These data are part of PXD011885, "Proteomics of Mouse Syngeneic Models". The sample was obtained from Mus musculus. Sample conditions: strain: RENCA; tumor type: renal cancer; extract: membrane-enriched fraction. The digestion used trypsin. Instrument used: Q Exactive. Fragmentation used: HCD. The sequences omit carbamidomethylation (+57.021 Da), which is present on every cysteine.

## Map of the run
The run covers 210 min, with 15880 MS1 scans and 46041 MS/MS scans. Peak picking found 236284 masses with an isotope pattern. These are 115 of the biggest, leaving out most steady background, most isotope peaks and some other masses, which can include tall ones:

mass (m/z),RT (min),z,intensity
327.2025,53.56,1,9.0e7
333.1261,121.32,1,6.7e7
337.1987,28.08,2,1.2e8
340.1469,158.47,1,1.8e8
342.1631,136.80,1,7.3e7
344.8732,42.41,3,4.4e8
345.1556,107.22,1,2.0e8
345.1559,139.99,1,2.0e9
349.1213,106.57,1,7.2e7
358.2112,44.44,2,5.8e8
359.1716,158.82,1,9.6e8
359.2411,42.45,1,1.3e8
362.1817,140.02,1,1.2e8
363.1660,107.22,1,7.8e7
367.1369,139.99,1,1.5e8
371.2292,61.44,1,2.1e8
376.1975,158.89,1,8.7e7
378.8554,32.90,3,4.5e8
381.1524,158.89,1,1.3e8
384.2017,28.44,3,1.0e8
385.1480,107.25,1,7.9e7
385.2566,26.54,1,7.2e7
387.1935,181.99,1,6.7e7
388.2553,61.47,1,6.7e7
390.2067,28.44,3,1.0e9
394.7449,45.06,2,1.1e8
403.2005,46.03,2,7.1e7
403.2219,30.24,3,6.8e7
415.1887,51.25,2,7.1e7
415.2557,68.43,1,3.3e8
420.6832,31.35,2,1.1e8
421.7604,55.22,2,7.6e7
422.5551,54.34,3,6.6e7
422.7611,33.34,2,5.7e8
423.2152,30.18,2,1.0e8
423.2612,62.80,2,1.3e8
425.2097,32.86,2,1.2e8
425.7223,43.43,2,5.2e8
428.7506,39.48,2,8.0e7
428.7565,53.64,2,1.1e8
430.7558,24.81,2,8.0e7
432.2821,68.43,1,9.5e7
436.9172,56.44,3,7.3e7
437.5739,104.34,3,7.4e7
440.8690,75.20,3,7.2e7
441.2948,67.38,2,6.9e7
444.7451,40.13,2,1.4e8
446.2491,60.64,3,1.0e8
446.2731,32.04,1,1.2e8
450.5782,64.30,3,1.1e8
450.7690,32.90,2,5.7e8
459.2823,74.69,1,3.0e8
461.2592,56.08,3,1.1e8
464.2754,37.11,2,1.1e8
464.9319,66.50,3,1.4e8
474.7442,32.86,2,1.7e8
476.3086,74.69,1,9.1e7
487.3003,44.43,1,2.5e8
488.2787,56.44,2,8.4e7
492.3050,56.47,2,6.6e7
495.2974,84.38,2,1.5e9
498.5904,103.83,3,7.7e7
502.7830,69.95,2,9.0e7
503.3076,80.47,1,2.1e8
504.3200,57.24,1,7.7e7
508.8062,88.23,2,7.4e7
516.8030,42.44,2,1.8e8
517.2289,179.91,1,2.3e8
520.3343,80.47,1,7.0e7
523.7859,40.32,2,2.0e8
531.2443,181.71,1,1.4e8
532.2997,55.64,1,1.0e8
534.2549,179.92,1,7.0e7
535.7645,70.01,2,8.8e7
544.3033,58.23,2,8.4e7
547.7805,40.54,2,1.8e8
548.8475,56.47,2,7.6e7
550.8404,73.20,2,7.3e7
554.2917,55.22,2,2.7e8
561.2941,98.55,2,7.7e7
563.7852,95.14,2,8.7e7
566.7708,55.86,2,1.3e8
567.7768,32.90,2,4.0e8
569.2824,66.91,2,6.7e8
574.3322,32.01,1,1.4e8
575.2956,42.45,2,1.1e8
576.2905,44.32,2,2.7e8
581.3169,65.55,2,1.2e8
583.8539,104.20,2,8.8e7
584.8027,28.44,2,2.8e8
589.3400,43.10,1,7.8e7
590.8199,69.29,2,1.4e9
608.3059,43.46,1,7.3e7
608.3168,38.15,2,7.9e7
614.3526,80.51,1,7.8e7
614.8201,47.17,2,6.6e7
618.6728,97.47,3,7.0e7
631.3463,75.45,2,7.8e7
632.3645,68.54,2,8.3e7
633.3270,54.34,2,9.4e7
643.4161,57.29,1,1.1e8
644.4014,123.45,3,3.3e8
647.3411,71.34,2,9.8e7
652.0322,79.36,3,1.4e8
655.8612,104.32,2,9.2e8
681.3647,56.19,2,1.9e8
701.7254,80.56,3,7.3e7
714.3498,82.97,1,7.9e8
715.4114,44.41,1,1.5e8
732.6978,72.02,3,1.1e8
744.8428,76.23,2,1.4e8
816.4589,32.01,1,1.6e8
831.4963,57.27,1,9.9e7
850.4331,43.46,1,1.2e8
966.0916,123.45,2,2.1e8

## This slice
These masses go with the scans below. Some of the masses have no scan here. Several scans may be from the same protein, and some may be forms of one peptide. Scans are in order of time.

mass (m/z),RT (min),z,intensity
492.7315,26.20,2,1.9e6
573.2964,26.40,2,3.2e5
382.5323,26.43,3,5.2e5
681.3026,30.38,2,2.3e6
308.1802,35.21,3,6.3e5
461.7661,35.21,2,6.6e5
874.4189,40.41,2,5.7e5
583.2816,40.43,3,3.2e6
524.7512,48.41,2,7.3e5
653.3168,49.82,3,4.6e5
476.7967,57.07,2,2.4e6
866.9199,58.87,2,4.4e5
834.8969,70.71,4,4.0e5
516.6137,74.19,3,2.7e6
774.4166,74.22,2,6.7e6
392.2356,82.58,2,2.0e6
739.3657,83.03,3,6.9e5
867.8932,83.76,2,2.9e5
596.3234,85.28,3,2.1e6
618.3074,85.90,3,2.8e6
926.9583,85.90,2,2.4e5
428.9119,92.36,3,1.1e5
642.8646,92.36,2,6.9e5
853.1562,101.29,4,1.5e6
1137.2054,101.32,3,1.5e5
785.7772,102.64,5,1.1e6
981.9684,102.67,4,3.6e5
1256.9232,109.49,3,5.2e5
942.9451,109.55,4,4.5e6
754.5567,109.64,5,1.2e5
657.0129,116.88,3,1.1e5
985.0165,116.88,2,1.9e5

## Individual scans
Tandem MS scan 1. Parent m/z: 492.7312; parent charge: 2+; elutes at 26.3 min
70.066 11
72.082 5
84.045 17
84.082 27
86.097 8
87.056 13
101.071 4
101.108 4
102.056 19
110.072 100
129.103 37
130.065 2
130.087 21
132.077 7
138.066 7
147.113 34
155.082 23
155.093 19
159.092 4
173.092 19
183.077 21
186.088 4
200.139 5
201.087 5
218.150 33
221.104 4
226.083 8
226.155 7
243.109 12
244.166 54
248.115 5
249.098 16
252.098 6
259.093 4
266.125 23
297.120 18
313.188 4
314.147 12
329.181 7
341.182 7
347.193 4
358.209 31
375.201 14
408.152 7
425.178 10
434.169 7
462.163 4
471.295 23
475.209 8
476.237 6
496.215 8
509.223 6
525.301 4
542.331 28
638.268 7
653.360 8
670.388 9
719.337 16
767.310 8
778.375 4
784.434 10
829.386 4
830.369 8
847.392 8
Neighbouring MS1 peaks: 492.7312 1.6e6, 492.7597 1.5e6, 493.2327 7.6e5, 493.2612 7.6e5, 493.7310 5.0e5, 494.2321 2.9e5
Peak identities: y1 +K = 147.113 | y2 +A = 218.150 | y3 +E = 347.193 | y4 +E = 476.237 | y6 +GW = 719.337 | y7 +Q = 847.392 | b2 +HQ = 266.125 | b4 +GW = 509.223 | b5 +E = 638.268 | b6 +E = 767.310 | y1-H2O = 129.103 | y1-NH3 = 130.087 | y2-H2O = 200.139 | y3-H2O = 329.181 | y7-H2O = 829.386 | y7-NH3 = 830.369 | b2-H2O = 248.115 | b2-NH3 = 249.098 | imm. E-H2O = 84.045 | imm. K-NH3 = 84.082 | imm. Q = 101.071 | imm. K = 101.108 | imm. E = 102.056 | imm. H = 110.072 | imm. W = 159.092
Best match: HQGWEEAK
Conf.: confident, 99%

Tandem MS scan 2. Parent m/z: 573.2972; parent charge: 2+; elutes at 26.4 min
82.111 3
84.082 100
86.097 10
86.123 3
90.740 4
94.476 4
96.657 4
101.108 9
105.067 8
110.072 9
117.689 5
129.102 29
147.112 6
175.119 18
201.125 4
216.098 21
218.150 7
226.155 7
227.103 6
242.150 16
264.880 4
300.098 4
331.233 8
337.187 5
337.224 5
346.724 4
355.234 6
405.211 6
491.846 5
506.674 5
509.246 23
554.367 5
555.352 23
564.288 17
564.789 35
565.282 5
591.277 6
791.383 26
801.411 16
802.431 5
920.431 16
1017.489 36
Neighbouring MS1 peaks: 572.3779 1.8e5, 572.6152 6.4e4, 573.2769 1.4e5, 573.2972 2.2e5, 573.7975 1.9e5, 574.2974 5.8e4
Peak identities: y1 +R = 175.119 | y3 +TE = 405.211 | y7 = 791.383 | y8 +E = 920.431 | y9 +P = 1017.489 | y9^2+ = 509.246 | b2 +KP = 226.155 | b3-H2O = 337.187 | a1 = 101.108 | prec-H2O^2+ = 564.288 | imm. K-NH3 = 84.082 | imm. L/I = 86.097
Best match: KPEGSLETER
Conf.: confident, 99%

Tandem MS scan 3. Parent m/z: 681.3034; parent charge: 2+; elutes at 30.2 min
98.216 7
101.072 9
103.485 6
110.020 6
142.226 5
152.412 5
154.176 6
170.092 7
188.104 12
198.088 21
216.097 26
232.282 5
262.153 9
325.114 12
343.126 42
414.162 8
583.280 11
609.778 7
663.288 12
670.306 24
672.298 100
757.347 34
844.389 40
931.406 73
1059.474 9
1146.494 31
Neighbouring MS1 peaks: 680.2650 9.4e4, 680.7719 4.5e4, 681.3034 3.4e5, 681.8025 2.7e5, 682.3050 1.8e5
Peak identities: y2 +SR = 262.153 | y5 +FSS = 583.280 | y6 +S = 670.306 | y7 +S = 757.347 | y8 +S = 844.389 | y9 +S = 931.406 | y11 +GA = 1059.474 | y12 +S = 1146.494 | b2 +QS = 216.097 | b2-H2O = 198.088 | b4-NH3 = 343.126 | b5-NH3 = 414.162 | a1 = 101.072 | a2 = 188.104 | prec-H2O^2+ = 672.298
Best match: QSSGASSSSFSSSR
Conf.: confident, 99%

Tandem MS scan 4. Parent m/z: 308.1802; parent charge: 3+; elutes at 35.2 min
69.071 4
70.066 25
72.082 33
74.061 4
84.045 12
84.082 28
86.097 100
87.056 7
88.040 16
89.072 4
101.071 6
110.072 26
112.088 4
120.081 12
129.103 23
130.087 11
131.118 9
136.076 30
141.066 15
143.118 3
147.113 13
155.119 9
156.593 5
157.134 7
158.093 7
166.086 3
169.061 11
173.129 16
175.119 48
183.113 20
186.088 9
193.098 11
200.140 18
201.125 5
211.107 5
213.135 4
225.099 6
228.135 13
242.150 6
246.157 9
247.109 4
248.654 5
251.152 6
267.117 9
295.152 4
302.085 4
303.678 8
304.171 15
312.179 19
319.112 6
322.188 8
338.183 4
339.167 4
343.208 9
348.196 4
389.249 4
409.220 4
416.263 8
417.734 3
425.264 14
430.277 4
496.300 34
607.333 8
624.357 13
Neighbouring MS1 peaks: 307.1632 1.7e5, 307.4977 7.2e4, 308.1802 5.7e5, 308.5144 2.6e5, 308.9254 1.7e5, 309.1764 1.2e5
Peak identities: y1 +R = 175.119 | y2 +H = 312.179 | y2^2+ = 156.593 | y3 +L = 425.264 | y3^2+ = 213.135 | y4 +A = 496.300 | y4^2+ = 248.654 | y5 +Q = 624.357 | b2 +AN = 186.088 | y2-NH3 = 295.152 | y5-NH3 = 607.333 | y5-NH3^2+ = 304.171 | y7-NH3^2+ = 417.734 | b2-NH3 = 169.061 | b4-H2O = 409.220 | a2 = 158.093 | internal-NL-CO = 200.140 | internal-NL = 228.135 | internal-LQ = 242.150 | internal-LH = 251.152 | internal-ALH = 322.188 | imm. Q-NH3 = 84.045 | imm. L/I = 86.097 | imm. N = 87.056 | imm. Q = 101.071 | imm. H = 110.072 | imm. R-NH3 = 112.088
Best match: ANLQALHR
Conf.: confident, 99%

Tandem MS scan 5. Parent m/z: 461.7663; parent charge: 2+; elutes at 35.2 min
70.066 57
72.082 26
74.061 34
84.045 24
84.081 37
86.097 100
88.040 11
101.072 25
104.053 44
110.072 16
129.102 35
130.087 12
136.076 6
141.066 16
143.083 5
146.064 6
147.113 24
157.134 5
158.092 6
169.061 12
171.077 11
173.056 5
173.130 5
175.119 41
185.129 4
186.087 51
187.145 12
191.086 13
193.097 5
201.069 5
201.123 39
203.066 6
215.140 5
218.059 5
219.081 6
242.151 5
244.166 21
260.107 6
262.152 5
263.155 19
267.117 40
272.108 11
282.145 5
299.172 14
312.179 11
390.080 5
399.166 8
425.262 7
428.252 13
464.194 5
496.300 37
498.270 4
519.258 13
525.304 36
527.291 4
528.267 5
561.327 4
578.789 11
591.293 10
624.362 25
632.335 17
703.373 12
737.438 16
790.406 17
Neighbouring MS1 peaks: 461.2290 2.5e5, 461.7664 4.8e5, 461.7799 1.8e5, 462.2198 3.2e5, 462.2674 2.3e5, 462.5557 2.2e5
Same neutral mass as scan 4, at another charge and at about the same time. The peaks in common include that scan's b2, y1, y2, y3, y4 and y5.
Peak identities: y1 +R = 175.119 | y2 +H = 312.179 | y3 +L = 425.262 | y4 +A = 496.300 | y5 +Q = 624.362 | y6 +L = 737.438 | b2 +AN = 186.087 | b3 +L = 299.172 | b5 +QA = 498.270 | b2-NH3 = 169.061 | b3-NH3 = 282.145 | a2 = 158.092 | imm. Q-NH3 = 84.045 | imm. L/I = 86.097 | imm. Q = 101.072 | imm. H = 110.072
Best match: ANLQALHR
Conf.: confident, 99%

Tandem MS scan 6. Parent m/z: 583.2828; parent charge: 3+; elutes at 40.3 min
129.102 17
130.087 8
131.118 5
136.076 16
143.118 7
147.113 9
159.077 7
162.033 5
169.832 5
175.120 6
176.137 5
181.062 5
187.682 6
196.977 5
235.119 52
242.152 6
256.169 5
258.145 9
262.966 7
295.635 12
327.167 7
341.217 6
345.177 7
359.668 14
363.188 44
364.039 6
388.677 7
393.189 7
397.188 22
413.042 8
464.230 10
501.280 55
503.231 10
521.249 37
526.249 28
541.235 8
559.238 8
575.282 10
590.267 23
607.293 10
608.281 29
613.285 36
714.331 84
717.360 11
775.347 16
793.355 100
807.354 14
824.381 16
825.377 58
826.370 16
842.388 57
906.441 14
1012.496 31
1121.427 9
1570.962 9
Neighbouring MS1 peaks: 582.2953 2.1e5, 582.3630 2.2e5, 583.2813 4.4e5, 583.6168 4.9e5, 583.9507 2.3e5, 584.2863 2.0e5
Peak identities: y1 +K = 147.113 | y3 +SE = 363.188 | y4 +Y = 526.249 | y5 +S = 613.285 | y6 +T = 714.331 | y7 +Q = 842.388 | y9 +GL = 1012.496 | b2 +HP = 235.119 | b4 +TG = 393.189 | b5 +A = 464.230 | b6 +G = 521.249 | b7 +S = 608.281 | b9 +QG = 793.355 | b9^2+ = 397.188 | b10 +L = 906.441 | y1-H2O = 129.102 | y1-NH3 = 130.087 | y2-H2O = 258.145 | y3-H2O = 345.177 | y7-H2O = 824.381 | b6-H2O = 503.231 | b7-H2O = 590.267 | b7-H2O^2+ = 295.635 | b8-H2O^2+ = 359.668 | b9-H2O = 775.347 | internal-TG = 159.077 | internal-LQ = 242.152 | internal-PTGA = 327.167 | imm. Y = 136.076
Best match: HPTGAGSQGLQTSYSEK
Conf.: confident, 99%

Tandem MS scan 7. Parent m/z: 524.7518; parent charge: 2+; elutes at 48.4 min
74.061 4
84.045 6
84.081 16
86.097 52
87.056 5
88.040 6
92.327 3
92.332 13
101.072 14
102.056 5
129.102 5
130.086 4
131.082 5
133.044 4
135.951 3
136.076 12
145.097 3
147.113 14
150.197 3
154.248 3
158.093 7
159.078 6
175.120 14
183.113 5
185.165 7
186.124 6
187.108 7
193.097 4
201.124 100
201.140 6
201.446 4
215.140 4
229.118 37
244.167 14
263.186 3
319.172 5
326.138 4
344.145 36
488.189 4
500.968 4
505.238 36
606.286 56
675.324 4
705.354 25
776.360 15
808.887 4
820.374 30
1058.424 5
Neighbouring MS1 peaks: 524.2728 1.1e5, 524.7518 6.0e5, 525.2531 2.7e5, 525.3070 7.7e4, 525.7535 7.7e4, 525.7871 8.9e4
Peak identities: y1 +R = 175.120 | y3 +SG = 319.172 | y5 +GE = 505.238 | y6 +T = 606.286 | y7 +V = 705.354 | y8 +D = 820.374 | b2 +DL = 229.118 | b3 +D = 344.145 | y1-NH3 = 158.093 | b3-H2O = 326.138 | a1 = 88.040 | a2 = 201.124 | internal-TG-CO = 131.082 | internal-TG = 159.078 | imm. T = 74.061 | imm. E-H2O = 84.045 | imm. L/I = 86.097 | imm. E = 102.056
Best match: DLDVTGESGR
Conf.: confident, 99%

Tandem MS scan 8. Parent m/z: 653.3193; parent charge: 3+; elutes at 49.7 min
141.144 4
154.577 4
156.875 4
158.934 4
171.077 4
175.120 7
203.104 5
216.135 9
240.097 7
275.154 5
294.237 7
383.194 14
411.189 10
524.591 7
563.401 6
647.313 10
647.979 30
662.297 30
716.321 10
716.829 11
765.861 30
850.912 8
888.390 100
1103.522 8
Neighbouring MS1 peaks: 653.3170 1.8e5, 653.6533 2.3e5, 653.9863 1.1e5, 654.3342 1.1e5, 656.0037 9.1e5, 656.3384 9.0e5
Peak identities: y1 +R = 175.120 | y5 = 662.297 | y7 +PE = 888.390 | y9 +SK = 1103.522 | y13^2+ = 716.321 | y14^2+ +V = 765.861 | y16^2+ +GL = 850.912 | b2-H2O = 240.097 | b4-NH3 = 411.189 | prec-H2O^3+ = 647.313 | internal-SK = 216.135 | y13^2+ 13C = 716.829
Best match: QEGLVEGAASKPEPCTER
Conf.: fairly confident, 90%

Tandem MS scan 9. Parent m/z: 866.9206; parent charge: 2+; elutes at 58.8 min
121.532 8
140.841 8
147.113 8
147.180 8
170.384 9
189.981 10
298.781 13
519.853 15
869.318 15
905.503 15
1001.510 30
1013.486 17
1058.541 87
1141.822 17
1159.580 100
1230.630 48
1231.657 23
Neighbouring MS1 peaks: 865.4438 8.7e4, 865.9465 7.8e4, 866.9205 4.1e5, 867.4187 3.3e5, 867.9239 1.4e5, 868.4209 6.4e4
Peak identities: y1 +K = 147.113 | y9 = 1001.510 | y10 +G = 1058.541 | y11 +T = 1159.580 | y12 +A = 1230.630
Best match: ATENSATGPTDVELEAK
Conf.: fairly confident, 90%

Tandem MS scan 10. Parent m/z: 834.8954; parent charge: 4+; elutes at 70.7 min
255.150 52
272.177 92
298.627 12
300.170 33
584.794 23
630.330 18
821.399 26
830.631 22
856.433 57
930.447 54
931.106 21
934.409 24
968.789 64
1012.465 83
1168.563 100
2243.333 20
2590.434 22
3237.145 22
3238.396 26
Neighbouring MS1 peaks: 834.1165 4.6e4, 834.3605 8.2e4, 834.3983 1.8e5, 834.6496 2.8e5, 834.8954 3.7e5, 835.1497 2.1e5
Peak identities: y6 = 630.330 | y8 +PE = 856.433 | y11 +PQS = 1168.563 | y11^2+ = 584.794 | y27^3+ = 930.447 | y28^3+ +D = 968.789 | y29^3+ +M = 1012.465 | b2 +WL = 300.170 | a2 = 272.177
Best match: WLMDGAAEGPERPEEPASKDPQSPEGQAQAR picked at isotope +2
Conf.: tentative, 60%

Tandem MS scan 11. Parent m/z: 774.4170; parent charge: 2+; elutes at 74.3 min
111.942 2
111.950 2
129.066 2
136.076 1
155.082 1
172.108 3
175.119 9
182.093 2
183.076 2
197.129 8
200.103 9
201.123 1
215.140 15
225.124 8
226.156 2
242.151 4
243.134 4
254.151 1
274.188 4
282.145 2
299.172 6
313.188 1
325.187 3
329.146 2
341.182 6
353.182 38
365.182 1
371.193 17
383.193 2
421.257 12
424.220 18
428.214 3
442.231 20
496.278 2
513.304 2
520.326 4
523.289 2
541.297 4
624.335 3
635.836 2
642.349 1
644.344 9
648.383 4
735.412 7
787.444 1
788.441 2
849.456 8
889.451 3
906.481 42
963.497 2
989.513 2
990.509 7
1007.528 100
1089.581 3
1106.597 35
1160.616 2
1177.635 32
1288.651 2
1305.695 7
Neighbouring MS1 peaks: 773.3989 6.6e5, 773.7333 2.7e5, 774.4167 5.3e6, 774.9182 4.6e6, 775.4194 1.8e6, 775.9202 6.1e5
Peak identities: y1 +R = 175.119 | y2 +V = 274.188 | y3 +F = 421.257 | y4 +V = 520.326 | y5 +Q = 648.383 | y6 +S = 735.412 | y7 +N = 849.456 | y8 +G = 906.481 | y9 +T = 1007.528 | y10 +V = 1106.597 | y11 +A = 1177.635 | y12 +Q = 1305.695 | b2 +EI = 243.134 | b3 +Q = 371.193 | b4 +A = 442.231 | b5 +V = 541.297 | b6 +T = 642.349 | y8-NH3 = 889.451 | y9-H2O = 989.513 | y9-NH3 = 990.509 | y11-NH3 = 1160.616 | y12-H2O^2+ = 644.344 | b2-H2O = 225.124 | b3-H2O = 353.182 | b4-H2O = 424.220 | b5-H2O = 523.289 | b6-H2O = 624.335 | a2 = 215.140 | a5 = 513.304 | internal-QA-CO = 172.108 | internal-QA = 200.103 | internal-VT = 201.123 | internal-IQ = 242.151 | internal-QAV = 299.172 | internal-IQA = 313.188
Best match: EIQAVTGNSQVFVR
Conf.: confident, 99%

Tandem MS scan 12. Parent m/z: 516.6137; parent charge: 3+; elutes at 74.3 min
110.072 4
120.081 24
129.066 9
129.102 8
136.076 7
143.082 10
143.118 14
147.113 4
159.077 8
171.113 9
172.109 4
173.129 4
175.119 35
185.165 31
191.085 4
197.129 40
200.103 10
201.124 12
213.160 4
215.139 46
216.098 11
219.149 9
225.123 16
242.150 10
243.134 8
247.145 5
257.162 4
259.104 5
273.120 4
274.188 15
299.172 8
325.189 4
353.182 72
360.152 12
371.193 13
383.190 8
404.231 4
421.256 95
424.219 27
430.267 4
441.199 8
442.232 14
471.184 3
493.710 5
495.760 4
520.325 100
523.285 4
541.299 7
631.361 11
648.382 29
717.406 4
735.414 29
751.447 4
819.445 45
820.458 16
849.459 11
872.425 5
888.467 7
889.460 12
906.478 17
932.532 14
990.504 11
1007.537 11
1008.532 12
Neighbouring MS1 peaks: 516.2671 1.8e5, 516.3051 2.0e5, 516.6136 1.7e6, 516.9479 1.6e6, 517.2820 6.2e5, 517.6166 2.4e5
Same neutral mass as scan 11, in a different charge state and at about the same time. Shared peaks include that scan's y2, y3, y4, y5, y6, y7, y8 and y9.
Peak identities: y1 +R = 175.119 | y2 +V = 274.188 | y3 +F = 421.256 | y4 +V = 520.325 | y5 +Q = 648.382 | y6 +S = 735.414 | y7 +N = 849.459 | y8 +G = 906.478 | y9 +T = 1007.537 | b2 +EI = 243.134 | b3 +Q = 371.193 | b4 +A = 442.232 | b5 +V = 541.299 | y2-NH3 = 257.162 | y3-NH3 = 404.231 | y5-NH3 = 631.361 | y6-H2O = 717.406 | y8-H2O = 888.467 | y8-NH3 = 889.460 | y9-NH3 = 990.504 | y9-NH3^2+ = 495.760 | b2-H2O = 225.123 | b3-H2O = 353.182 | b4-H2O = 424.219 | b5-H2O = 523.285 | a2 = 215.139 | internal-AV-CO = 143.118 | internal-TG = 159.077 | internal-AV = 171.113 | internal-QA-CO = 172.109 | internal-VT-CO = 173.129 | internal-QA = 200.103 | internal-VT = 201.124 | internal-SQ = 216.098 | internal-VF-CO = 219.149 | internal-IQ = 242.150 | internal-VF = 247.145 | internal-GNS = 259.104 | internal-TGN = 273.120 | internal-QAV = 299.172 | internal-TGNS = 360.152 | imm. F = 120.081 | y9 13C = 1008.532
Best match: EIQAVTGNSQVFVR
Conf.: confident, 99%

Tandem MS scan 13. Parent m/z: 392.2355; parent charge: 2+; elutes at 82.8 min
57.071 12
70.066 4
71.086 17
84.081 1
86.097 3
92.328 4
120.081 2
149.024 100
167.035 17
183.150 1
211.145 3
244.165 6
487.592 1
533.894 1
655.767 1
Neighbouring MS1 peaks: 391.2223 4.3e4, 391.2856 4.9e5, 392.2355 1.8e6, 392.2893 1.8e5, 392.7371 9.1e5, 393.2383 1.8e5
Peak identities: y2 +PK = 244.165 | b2 +IP = 211.145 | a2 = 183.150 | imm. P = 70.066 | imm. K-NH3 = 84.081 | imm. L/I = 86.097
Best match: IPEISPK
Conf.: fairly confident, 90%

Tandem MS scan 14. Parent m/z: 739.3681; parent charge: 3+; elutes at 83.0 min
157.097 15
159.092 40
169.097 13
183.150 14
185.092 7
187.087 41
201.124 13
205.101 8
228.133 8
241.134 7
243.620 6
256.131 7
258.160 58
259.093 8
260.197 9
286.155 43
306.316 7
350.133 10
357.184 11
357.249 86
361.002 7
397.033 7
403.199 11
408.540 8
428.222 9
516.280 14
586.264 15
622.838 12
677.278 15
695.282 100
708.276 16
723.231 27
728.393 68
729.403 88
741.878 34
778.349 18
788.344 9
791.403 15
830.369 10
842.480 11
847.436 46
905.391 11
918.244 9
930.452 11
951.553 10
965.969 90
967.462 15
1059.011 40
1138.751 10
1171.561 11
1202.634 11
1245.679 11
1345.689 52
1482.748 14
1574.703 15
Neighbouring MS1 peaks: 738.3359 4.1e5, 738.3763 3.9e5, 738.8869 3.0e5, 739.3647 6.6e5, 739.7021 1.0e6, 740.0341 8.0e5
Peak identities: y2 +IK = 260.197 | y3 +P = 357.249 | y8 = 847.436 | y14 = 1345.689 | y15 +H = 1482.748 | y15^2+ = 741.878 | y16^2+ +V = 791.403 | y18^2+ +YD = 930.452 | y19^2+ +A = 965.969 | y20^2+ +W = 1059.011 | b2 +VW = 286.155 | a2 = 258.160 | internal-GV = 157.097 | internal-TV = 201.124 | internal-GPT = 256.131 | internal-AYD = 350.133 | imm. W = 159.092
Best match: VWAYDVHGSGPTVSSCGVPIK
Conf.: fairly confident, 90%

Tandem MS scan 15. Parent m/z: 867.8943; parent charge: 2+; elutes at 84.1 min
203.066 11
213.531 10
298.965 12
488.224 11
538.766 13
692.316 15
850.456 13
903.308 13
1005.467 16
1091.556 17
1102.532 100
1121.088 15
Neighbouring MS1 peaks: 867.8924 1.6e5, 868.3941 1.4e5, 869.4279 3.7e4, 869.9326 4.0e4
Peak identities: y6 = 692.316 | y9 +AEI = 1005.467 | y10 +P = 1102.532 | b2 +DS = 203.066
Best match: DSEGPFPAEIATDEEK
Conf.: fairly confident, 90%

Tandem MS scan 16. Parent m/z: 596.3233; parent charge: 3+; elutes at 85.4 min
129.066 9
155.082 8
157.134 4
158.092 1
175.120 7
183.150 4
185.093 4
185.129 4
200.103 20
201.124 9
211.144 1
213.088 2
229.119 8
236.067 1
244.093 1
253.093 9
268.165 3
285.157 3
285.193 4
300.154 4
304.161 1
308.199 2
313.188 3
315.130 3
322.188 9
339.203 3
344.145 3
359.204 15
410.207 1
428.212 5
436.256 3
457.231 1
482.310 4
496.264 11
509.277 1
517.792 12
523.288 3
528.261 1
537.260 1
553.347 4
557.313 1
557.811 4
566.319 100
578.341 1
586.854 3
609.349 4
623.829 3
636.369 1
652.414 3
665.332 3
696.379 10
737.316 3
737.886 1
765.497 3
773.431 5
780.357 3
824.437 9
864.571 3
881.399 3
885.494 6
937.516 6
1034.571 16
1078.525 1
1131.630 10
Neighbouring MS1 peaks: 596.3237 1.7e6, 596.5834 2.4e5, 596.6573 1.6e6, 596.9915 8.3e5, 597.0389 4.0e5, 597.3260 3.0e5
Peak identities: y1 +R = 175.120 | y3 +PS = 359.204 | y4 +H = 496.264 | y5 +I = 609.349 | y6 +S = 696.379 | y7 +Q = 824.437 | y8 +L = 937.516 | y9 +P = 1034.571 | y9^2+ = 517.792 | y10 +P = 1131.630 | y10^2+ = 566.319 | y11^2+ +D = 623.829 | y13^2+ +DL = 737.886 | b2 +GA = 129.066 | b3 +A = 200.103 | b4 +L = 313.188 | b5 +D = 428.212 | y1-NH3 = 158.092 | y9-NH3^2+ = 509.277 | y10-H2O^2+ = 557.313 | y10-NH3^2+ = 557.811 | b5-H2O = 410.207 | b6-H2O = 523.288 | a4 = 285.193 | internal-AL-CO = 157.134 | internal-PL-CO = 183.150 | internal-PS = 185.093 | internal-AL = 185.129 | internal-SI = 201.124 | internal-PL = 211.144 | internal-DP = 213.088 | internal-LD = 229.119 | internal-ALD = 300.154 | internal-PPL = 308.199 | internal-PLQ = 339.203 | internal-DLD = 344.145 | internal-PPLQ = 436.256 | internal-LDLD = 457.231 | internal-PPLQSI = 636.369
Best match: GAALDLDPPLQSIHPSR
Conf.: confident, 99%

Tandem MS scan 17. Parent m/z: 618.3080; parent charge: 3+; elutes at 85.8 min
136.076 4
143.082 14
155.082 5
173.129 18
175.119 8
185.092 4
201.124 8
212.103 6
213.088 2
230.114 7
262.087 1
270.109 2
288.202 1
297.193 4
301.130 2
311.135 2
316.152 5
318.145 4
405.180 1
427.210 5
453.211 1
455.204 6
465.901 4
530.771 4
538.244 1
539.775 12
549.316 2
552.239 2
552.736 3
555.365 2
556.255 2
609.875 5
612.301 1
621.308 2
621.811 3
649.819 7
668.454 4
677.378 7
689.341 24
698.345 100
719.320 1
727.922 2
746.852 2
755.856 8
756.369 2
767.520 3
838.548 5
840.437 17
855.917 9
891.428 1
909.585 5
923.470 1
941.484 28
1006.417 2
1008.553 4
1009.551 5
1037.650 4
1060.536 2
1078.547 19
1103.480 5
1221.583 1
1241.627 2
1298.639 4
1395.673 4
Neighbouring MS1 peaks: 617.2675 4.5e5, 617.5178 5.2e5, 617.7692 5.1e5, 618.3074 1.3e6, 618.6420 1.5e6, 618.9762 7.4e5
Peak identities: y1 +R = 175.119 | y2 +L = 288.202 | y4 +NF = 549.316 | y5 +Q = 677.378 | y6 +Y = 840.437 | y7 +T = 941.484 | y8 +H = 1078.547 | y8^2+ = 539.775 | y9^2+ +Y = 621.308 | y10 +G = 1298.639 | y10^2+ = 649.819 | y11 +P = 1395.673 | y11^2+ = 698.345 | y12^2+ +D = 755.856 | y14^2+ +SL = 855.917 | y15^2+ +A = 891.428 | b2 +AA = 143.082 | b3 +S = 230.114 | b7 = 612.301 | y7-H2O = 923.470 | y8-H2O = 1060.536 | y8-H2O^2+ = 530.771 | y11-H2O^2+ = 689.341 | y12-H2O^2+ = 746.852 | b3-H2O = 212.103 | internal-PG = 155.082 | internal-SL-CO = 173.129 | internal-DP-CO = 185.092 | internal-SL = 201.124 | internal-DP = 213.088 | internal-DPG = 270.109 | internal-YH = 301.130 | internal-SLD = 316.152 | internal-PGY = 318.145 | internal-PGYH = 455.204 | internal-PGYHT = 556.255 | internal-PGYHTY = 719.320 | imm. Y = 136.076
Best match: AASLDPGYHTYQNFLR
Conf.: confident, 99%

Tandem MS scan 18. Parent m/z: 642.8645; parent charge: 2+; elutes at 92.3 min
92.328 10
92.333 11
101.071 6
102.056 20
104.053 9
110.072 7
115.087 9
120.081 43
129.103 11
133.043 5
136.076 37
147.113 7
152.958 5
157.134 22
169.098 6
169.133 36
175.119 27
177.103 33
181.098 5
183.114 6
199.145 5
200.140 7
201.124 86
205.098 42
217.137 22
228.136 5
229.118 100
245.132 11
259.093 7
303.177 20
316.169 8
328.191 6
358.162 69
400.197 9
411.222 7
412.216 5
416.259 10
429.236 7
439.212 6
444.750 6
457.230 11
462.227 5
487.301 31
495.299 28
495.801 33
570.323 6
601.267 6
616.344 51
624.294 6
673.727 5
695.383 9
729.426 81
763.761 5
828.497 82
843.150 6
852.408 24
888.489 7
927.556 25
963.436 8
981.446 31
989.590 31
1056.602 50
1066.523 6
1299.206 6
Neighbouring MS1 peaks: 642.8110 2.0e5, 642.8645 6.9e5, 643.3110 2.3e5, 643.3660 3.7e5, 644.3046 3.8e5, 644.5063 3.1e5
Peak identities: y1 +R = 175.119 | y3 +GA = 303.177 | y4 +I = 416.259 | y5 +A = 487.301 | y6 +E = 616.344 | y7 +L = 729.426 | y8 +V = 828.497 | y9 +V = 927.556 | y10 +E = 1056.602 | b2 +VE = 229.118 | b3 +E = 358.162 | b4 +V = 457.230 | b4-H2O = 439.212 | a2 = 201.124 | a4 = 429.236 | internal-VV = 199.145 | internal-EE = 259.093 | imm. E = 102.056
Best match: VEEVVLEAIGAR
Conf.: confident, 99%

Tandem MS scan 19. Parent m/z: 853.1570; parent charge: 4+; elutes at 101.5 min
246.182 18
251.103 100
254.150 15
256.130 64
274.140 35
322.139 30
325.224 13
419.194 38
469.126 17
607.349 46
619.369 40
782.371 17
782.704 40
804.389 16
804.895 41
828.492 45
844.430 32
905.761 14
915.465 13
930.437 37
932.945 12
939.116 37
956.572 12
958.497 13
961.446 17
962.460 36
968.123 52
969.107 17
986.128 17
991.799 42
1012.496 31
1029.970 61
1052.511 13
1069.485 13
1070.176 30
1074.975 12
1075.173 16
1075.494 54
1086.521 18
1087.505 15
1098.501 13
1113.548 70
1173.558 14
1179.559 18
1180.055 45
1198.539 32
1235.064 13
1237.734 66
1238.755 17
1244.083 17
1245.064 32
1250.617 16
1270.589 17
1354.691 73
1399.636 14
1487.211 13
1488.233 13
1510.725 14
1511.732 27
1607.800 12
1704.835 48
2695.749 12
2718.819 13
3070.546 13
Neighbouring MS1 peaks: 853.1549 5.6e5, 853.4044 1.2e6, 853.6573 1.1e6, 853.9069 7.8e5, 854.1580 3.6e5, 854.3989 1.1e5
Peak identities: y2 +VK = 246.182 | y5 +PTY = 607.349 | y8 +FEE = 1012.496 | y9 +T = 1113.548 | y10 +H = 1250.617 | y12 +PY = 1510.725 | y13 +P = 1607.800 | y13^2+ = 804.389 | y14 +P = 1704.835 | y15^2+ +C = 932.945 | y16^2+ +G = 961.446 | y17^2+ +H = 1029.970 | y18^2+ +L = 1086.521 | y19^2+ +W = 1179.559 | y20^2+ +E = 1244.083 | y23^3+ +TNL = 939.116 | y24^3+ +S = 968.123 | y25^2+ +A = 1487.211 | y25^3+ = 991.799 | y27^3+ +SY = 1075.173 | b3 +SVS = 274.140 | y20-H2O^2+ = 1235.064 | y23-NH3^2+ = 1399.636 | b3-H2O = 256.130 | b4-H2O = 419.194 | internal-SY = 251.103 | internal-SYA = 322.139 | y19^2+ 13C = 1180.055
Best match: SVSYASTNLEWLHGCPPPYHTFEEPTYVK
Conf.: confident, 99%

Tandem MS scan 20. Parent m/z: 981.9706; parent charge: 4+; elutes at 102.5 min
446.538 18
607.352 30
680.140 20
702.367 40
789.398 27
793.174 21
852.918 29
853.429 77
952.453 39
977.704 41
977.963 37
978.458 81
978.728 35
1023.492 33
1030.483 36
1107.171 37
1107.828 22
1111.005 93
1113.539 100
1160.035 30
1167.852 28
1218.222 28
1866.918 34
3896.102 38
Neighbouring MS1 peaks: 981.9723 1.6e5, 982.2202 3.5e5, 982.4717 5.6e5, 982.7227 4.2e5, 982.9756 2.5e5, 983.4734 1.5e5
Compared with scan 19, the neutral mass is about 515.25 Da heavier. The peaks in common include that scan's y5 and y9. Shifted by that mass: that scan's b3 to 789.398 (b7 here).
Peak identities: y5 = 607.352 | y9 = 1113.539 | y14^2+ = 852.918 | b6 = 702.367 | b7 +S = 789.398 | b8 +Y = 952.453 | b9 +A = 1023.492 | b16 = 1866.918 | b19^2+ +HGC = 1111.005 | prec-NH3^4+ = 977.704 | prec-NH3^4+ 13C = 977.963
Best match: REVMSVSYASTNLEWLHGCPPPYHTFEEPTYVK
Conf.: fairly confident, 90%

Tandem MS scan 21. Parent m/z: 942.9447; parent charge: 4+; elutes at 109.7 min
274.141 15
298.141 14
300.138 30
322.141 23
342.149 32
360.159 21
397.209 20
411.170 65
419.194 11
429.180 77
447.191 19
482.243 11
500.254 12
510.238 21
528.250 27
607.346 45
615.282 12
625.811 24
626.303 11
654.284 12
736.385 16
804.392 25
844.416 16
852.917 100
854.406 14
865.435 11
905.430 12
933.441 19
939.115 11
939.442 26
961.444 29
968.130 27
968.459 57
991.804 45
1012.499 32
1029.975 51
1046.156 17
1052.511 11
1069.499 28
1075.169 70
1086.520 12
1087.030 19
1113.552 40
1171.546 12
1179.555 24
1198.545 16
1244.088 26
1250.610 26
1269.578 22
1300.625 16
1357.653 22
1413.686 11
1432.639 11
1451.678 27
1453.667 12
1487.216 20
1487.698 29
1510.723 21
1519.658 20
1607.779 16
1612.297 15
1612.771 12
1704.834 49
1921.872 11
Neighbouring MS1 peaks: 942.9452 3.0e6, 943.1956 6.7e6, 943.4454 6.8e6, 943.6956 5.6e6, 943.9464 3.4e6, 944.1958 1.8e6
Compared with scan 20, the neutral mass is about 156.10 Da lighter. Shared peaks include scan 20's y5, y9 and y14^2+.
Peak identities: y5 = 607.346 | y6 +E = 736.385 | y7 +E = 865.435 | y8 +F = 1012.499 | y9 +T = 1113.552 | y10 +H = 1250.610 | y10^2+ = 625.811 | y11 +Y = 1413.686 | y12 +P = 1510.723 | y13 +P = 1607.779 | y13^2+ = 804.392 | y14 +P = 1704.834 | y14^2+ = 852.917 | y16 +GC = 1921.872 | y16^2+ = 961.444 | y17^2+ +H = 1029.975 | y18^2+ +L = 1086.520 | y19^2+ +W = 1179.555 | y20^2+ +E = 1244.088 | y21^2+ +L = 1300.625 | y22^2+ +N = 1357.653 | y22^3+ = 905.430 | y23^3+ +T = 939.115 | y24^2+ +S = 1451.678 | y24^3+ = 968.130 | y25^2+ +A = 1487.216 | y25^3+ = 991.804 | y26^3+ +Y = 1046.156 | y27^3+ +S = 1075.169 | b3 +EVM = 360.159 | b4 +S = 447.191 | y14-NH3^2+ = 844.416 | b3-H2O = 342.149 | b4-H2O = 429.180 | b5-H2O = 528.250 | b6-H2O = 615.282 | a4 = 419.194 | internal-SVS = 274.141 | internal-SYA = 322.141 | y23^3+ 13C = 939.442 | y24^3+ 13C = 968.459 | y18^2+ 13C = 1087.030
Best match: EVMSVSYASTNLEWLHGCPPPYHTFEEPTYVK
Conf.: confident, 99%

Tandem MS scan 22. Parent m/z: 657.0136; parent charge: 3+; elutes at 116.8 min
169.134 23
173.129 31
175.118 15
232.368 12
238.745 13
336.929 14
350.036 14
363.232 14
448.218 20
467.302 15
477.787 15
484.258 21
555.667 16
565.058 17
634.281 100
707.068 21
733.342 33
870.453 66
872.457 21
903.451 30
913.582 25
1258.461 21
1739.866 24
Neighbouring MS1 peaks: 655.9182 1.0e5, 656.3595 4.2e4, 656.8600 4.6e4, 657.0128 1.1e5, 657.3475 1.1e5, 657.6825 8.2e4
Peak identities: y1 +R = 175.118 | y4 +GTD = 448.218 | y6 +GE = 634.281 | y7 +V = 733.342 | y9 +AV = 903.451 | b7 = 870.453
Best match: FPLPTWQPVAVVGEGTDR
Conf.: fairly confident, 90%

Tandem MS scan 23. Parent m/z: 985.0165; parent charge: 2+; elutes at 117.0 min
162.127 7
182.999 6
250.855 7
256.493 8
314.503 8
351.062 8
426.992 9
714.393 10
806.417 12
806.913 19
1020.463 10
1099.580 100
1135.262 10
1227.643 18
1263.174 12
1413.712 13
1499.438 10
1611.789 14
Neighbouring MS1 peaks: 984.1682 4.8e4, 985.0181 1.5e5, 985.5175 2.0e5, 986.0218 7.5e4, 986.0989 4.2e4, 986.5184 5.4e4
Peak identities: y11 = 1099.580 | y12 +Q = 1227.643 | y13 +W = 1413.712 | y15 +PT = 1611.789 | y15^2+ = 806.417 | y15^2+ 13C = 806.913
Best match: FPLPTWQPVAVVGEGTDR
Conf.: tentative, 60%

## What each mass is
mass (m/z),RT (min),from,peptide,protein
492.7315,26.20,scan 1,HQGWEEAK,Slc7a1
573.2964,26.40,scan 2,KPEGSLETER,Palm3
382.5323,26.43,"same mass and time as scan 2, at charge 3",KPEGSLETER,Palm3
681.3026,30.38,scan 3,QSSGASSSSFSSSR,Ddx3x
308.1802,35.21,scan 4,ANLQALHR,Stra6
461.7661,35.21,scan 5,ANLQALHR,Stra6
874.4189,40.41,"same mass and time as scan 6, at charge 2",HPTGAGSQGLQTSYSEK,Stra6
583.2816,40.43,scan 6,HPTGAGSQGLQTSYSEK,Stra6
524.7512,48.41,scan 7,DLDVTGESGR,Palm3
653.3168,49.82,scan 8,QEGLVEGAASKPEPCTER,Palm3
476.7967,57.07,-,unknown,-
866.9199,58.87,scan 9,ATENSATGPTDVELEAK,Palm3
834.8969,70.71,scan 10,WLMDGAAEGPERPEEPASKDPQSPEGQAQAR picked at isotope +2 (uncertain),"Palm3, if the peptide is right"
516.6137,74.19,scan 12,EIQAVTGNSQVFVR,Rdh11
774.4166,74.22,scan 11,EIQAVTGNSQVFVR,Rdh11
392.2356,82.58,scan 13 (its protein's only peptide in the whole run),IPEISPK,Vmn2r67 (rests on one peptide)
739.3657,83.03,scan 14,VWAYDVHGSGPTVSSCGVPIK,Antkmt
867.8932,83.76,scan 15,DSEGPFPAEIATDEEK,Palm3
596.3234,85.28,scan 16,GAALDLDPPLQSIHPSR,Stra6
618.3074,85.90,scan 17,AASLDPGYHTYQNFLR,Stra6
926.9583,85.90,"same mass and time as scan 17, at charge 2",AASLDPGYHTYQNFLR,Stra6
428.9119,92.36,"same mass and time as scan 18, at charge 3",VEEVVLEAIGAR,Palm3
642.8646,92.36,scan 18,VEEVVLEAIGAR,Palm3
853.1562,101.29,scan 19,SVSYASTNLEWLHGCPPPYHTFEEPTYVK,Mtco1
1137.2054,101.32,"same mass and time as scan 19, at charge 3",SVSYASTNLEWLHGCPPPYHTFEEPTYVK,Mtco1
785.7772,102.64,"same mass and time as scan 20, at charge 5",REVMSVSYASTNLEWLHGCPPPYHTFEEPTYVK,Mtco1
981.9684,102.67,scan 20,REVMSVSYASTNLEWLHGCPPPYHTFEEPTYVK,Mtco1
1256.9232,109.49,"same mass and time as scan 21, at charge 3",EVMSVSYASTNLEWLHGCPPPYHTFEEPTYVK,Mtco1
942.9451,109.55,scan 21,EVMSVSYASTNLEWLHGCPPPYHTFEEPTYVK,Mtco1
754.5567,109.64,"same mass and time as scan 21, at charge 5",EVMSVSYASTNLEWLHGCPPPYHTFEEPTYVK,Mtco1
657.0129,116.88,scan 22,FPLPTWQPVAVVGEGTDR,Antkmt
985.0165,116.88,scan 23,FPLPTWQPVAVVGEGTDR (uncertain),"Antkmt, if the peptide is right"

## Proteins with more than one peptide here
- Scans 2, 7, 8, 9, 15 and 18: 6 peptides of Paralemmin-3 (Palm3, A2TJV2). These scans cover residues 237-265, 295-304, 450-465, 499-508 and 645-662 of its 734 residues. Scan 10 may belong here too.
- Scans 4, 5, 6, 16 and 17: 4 peptides of Receptor for retinol uptake STRA6 (Stra6, A0A0R4J115). These scans cover residues 233-249, 391-415 and 557-572 of its 670 residues.
- Scans 14 and 22: 2 peptides of Adenine nucleotide translocase lysine N-methyltransferase (Antkmt, Q501J2). These scans cover residues 176-214 of its 229 residues. Scan 23 may belong here too.
- Scans 19, 20 and 21: 3 peptides of Cytochrome c oxidase subunit 1 (Mtco1, P00397). These scans cover residues 480-512 of its 514 residues.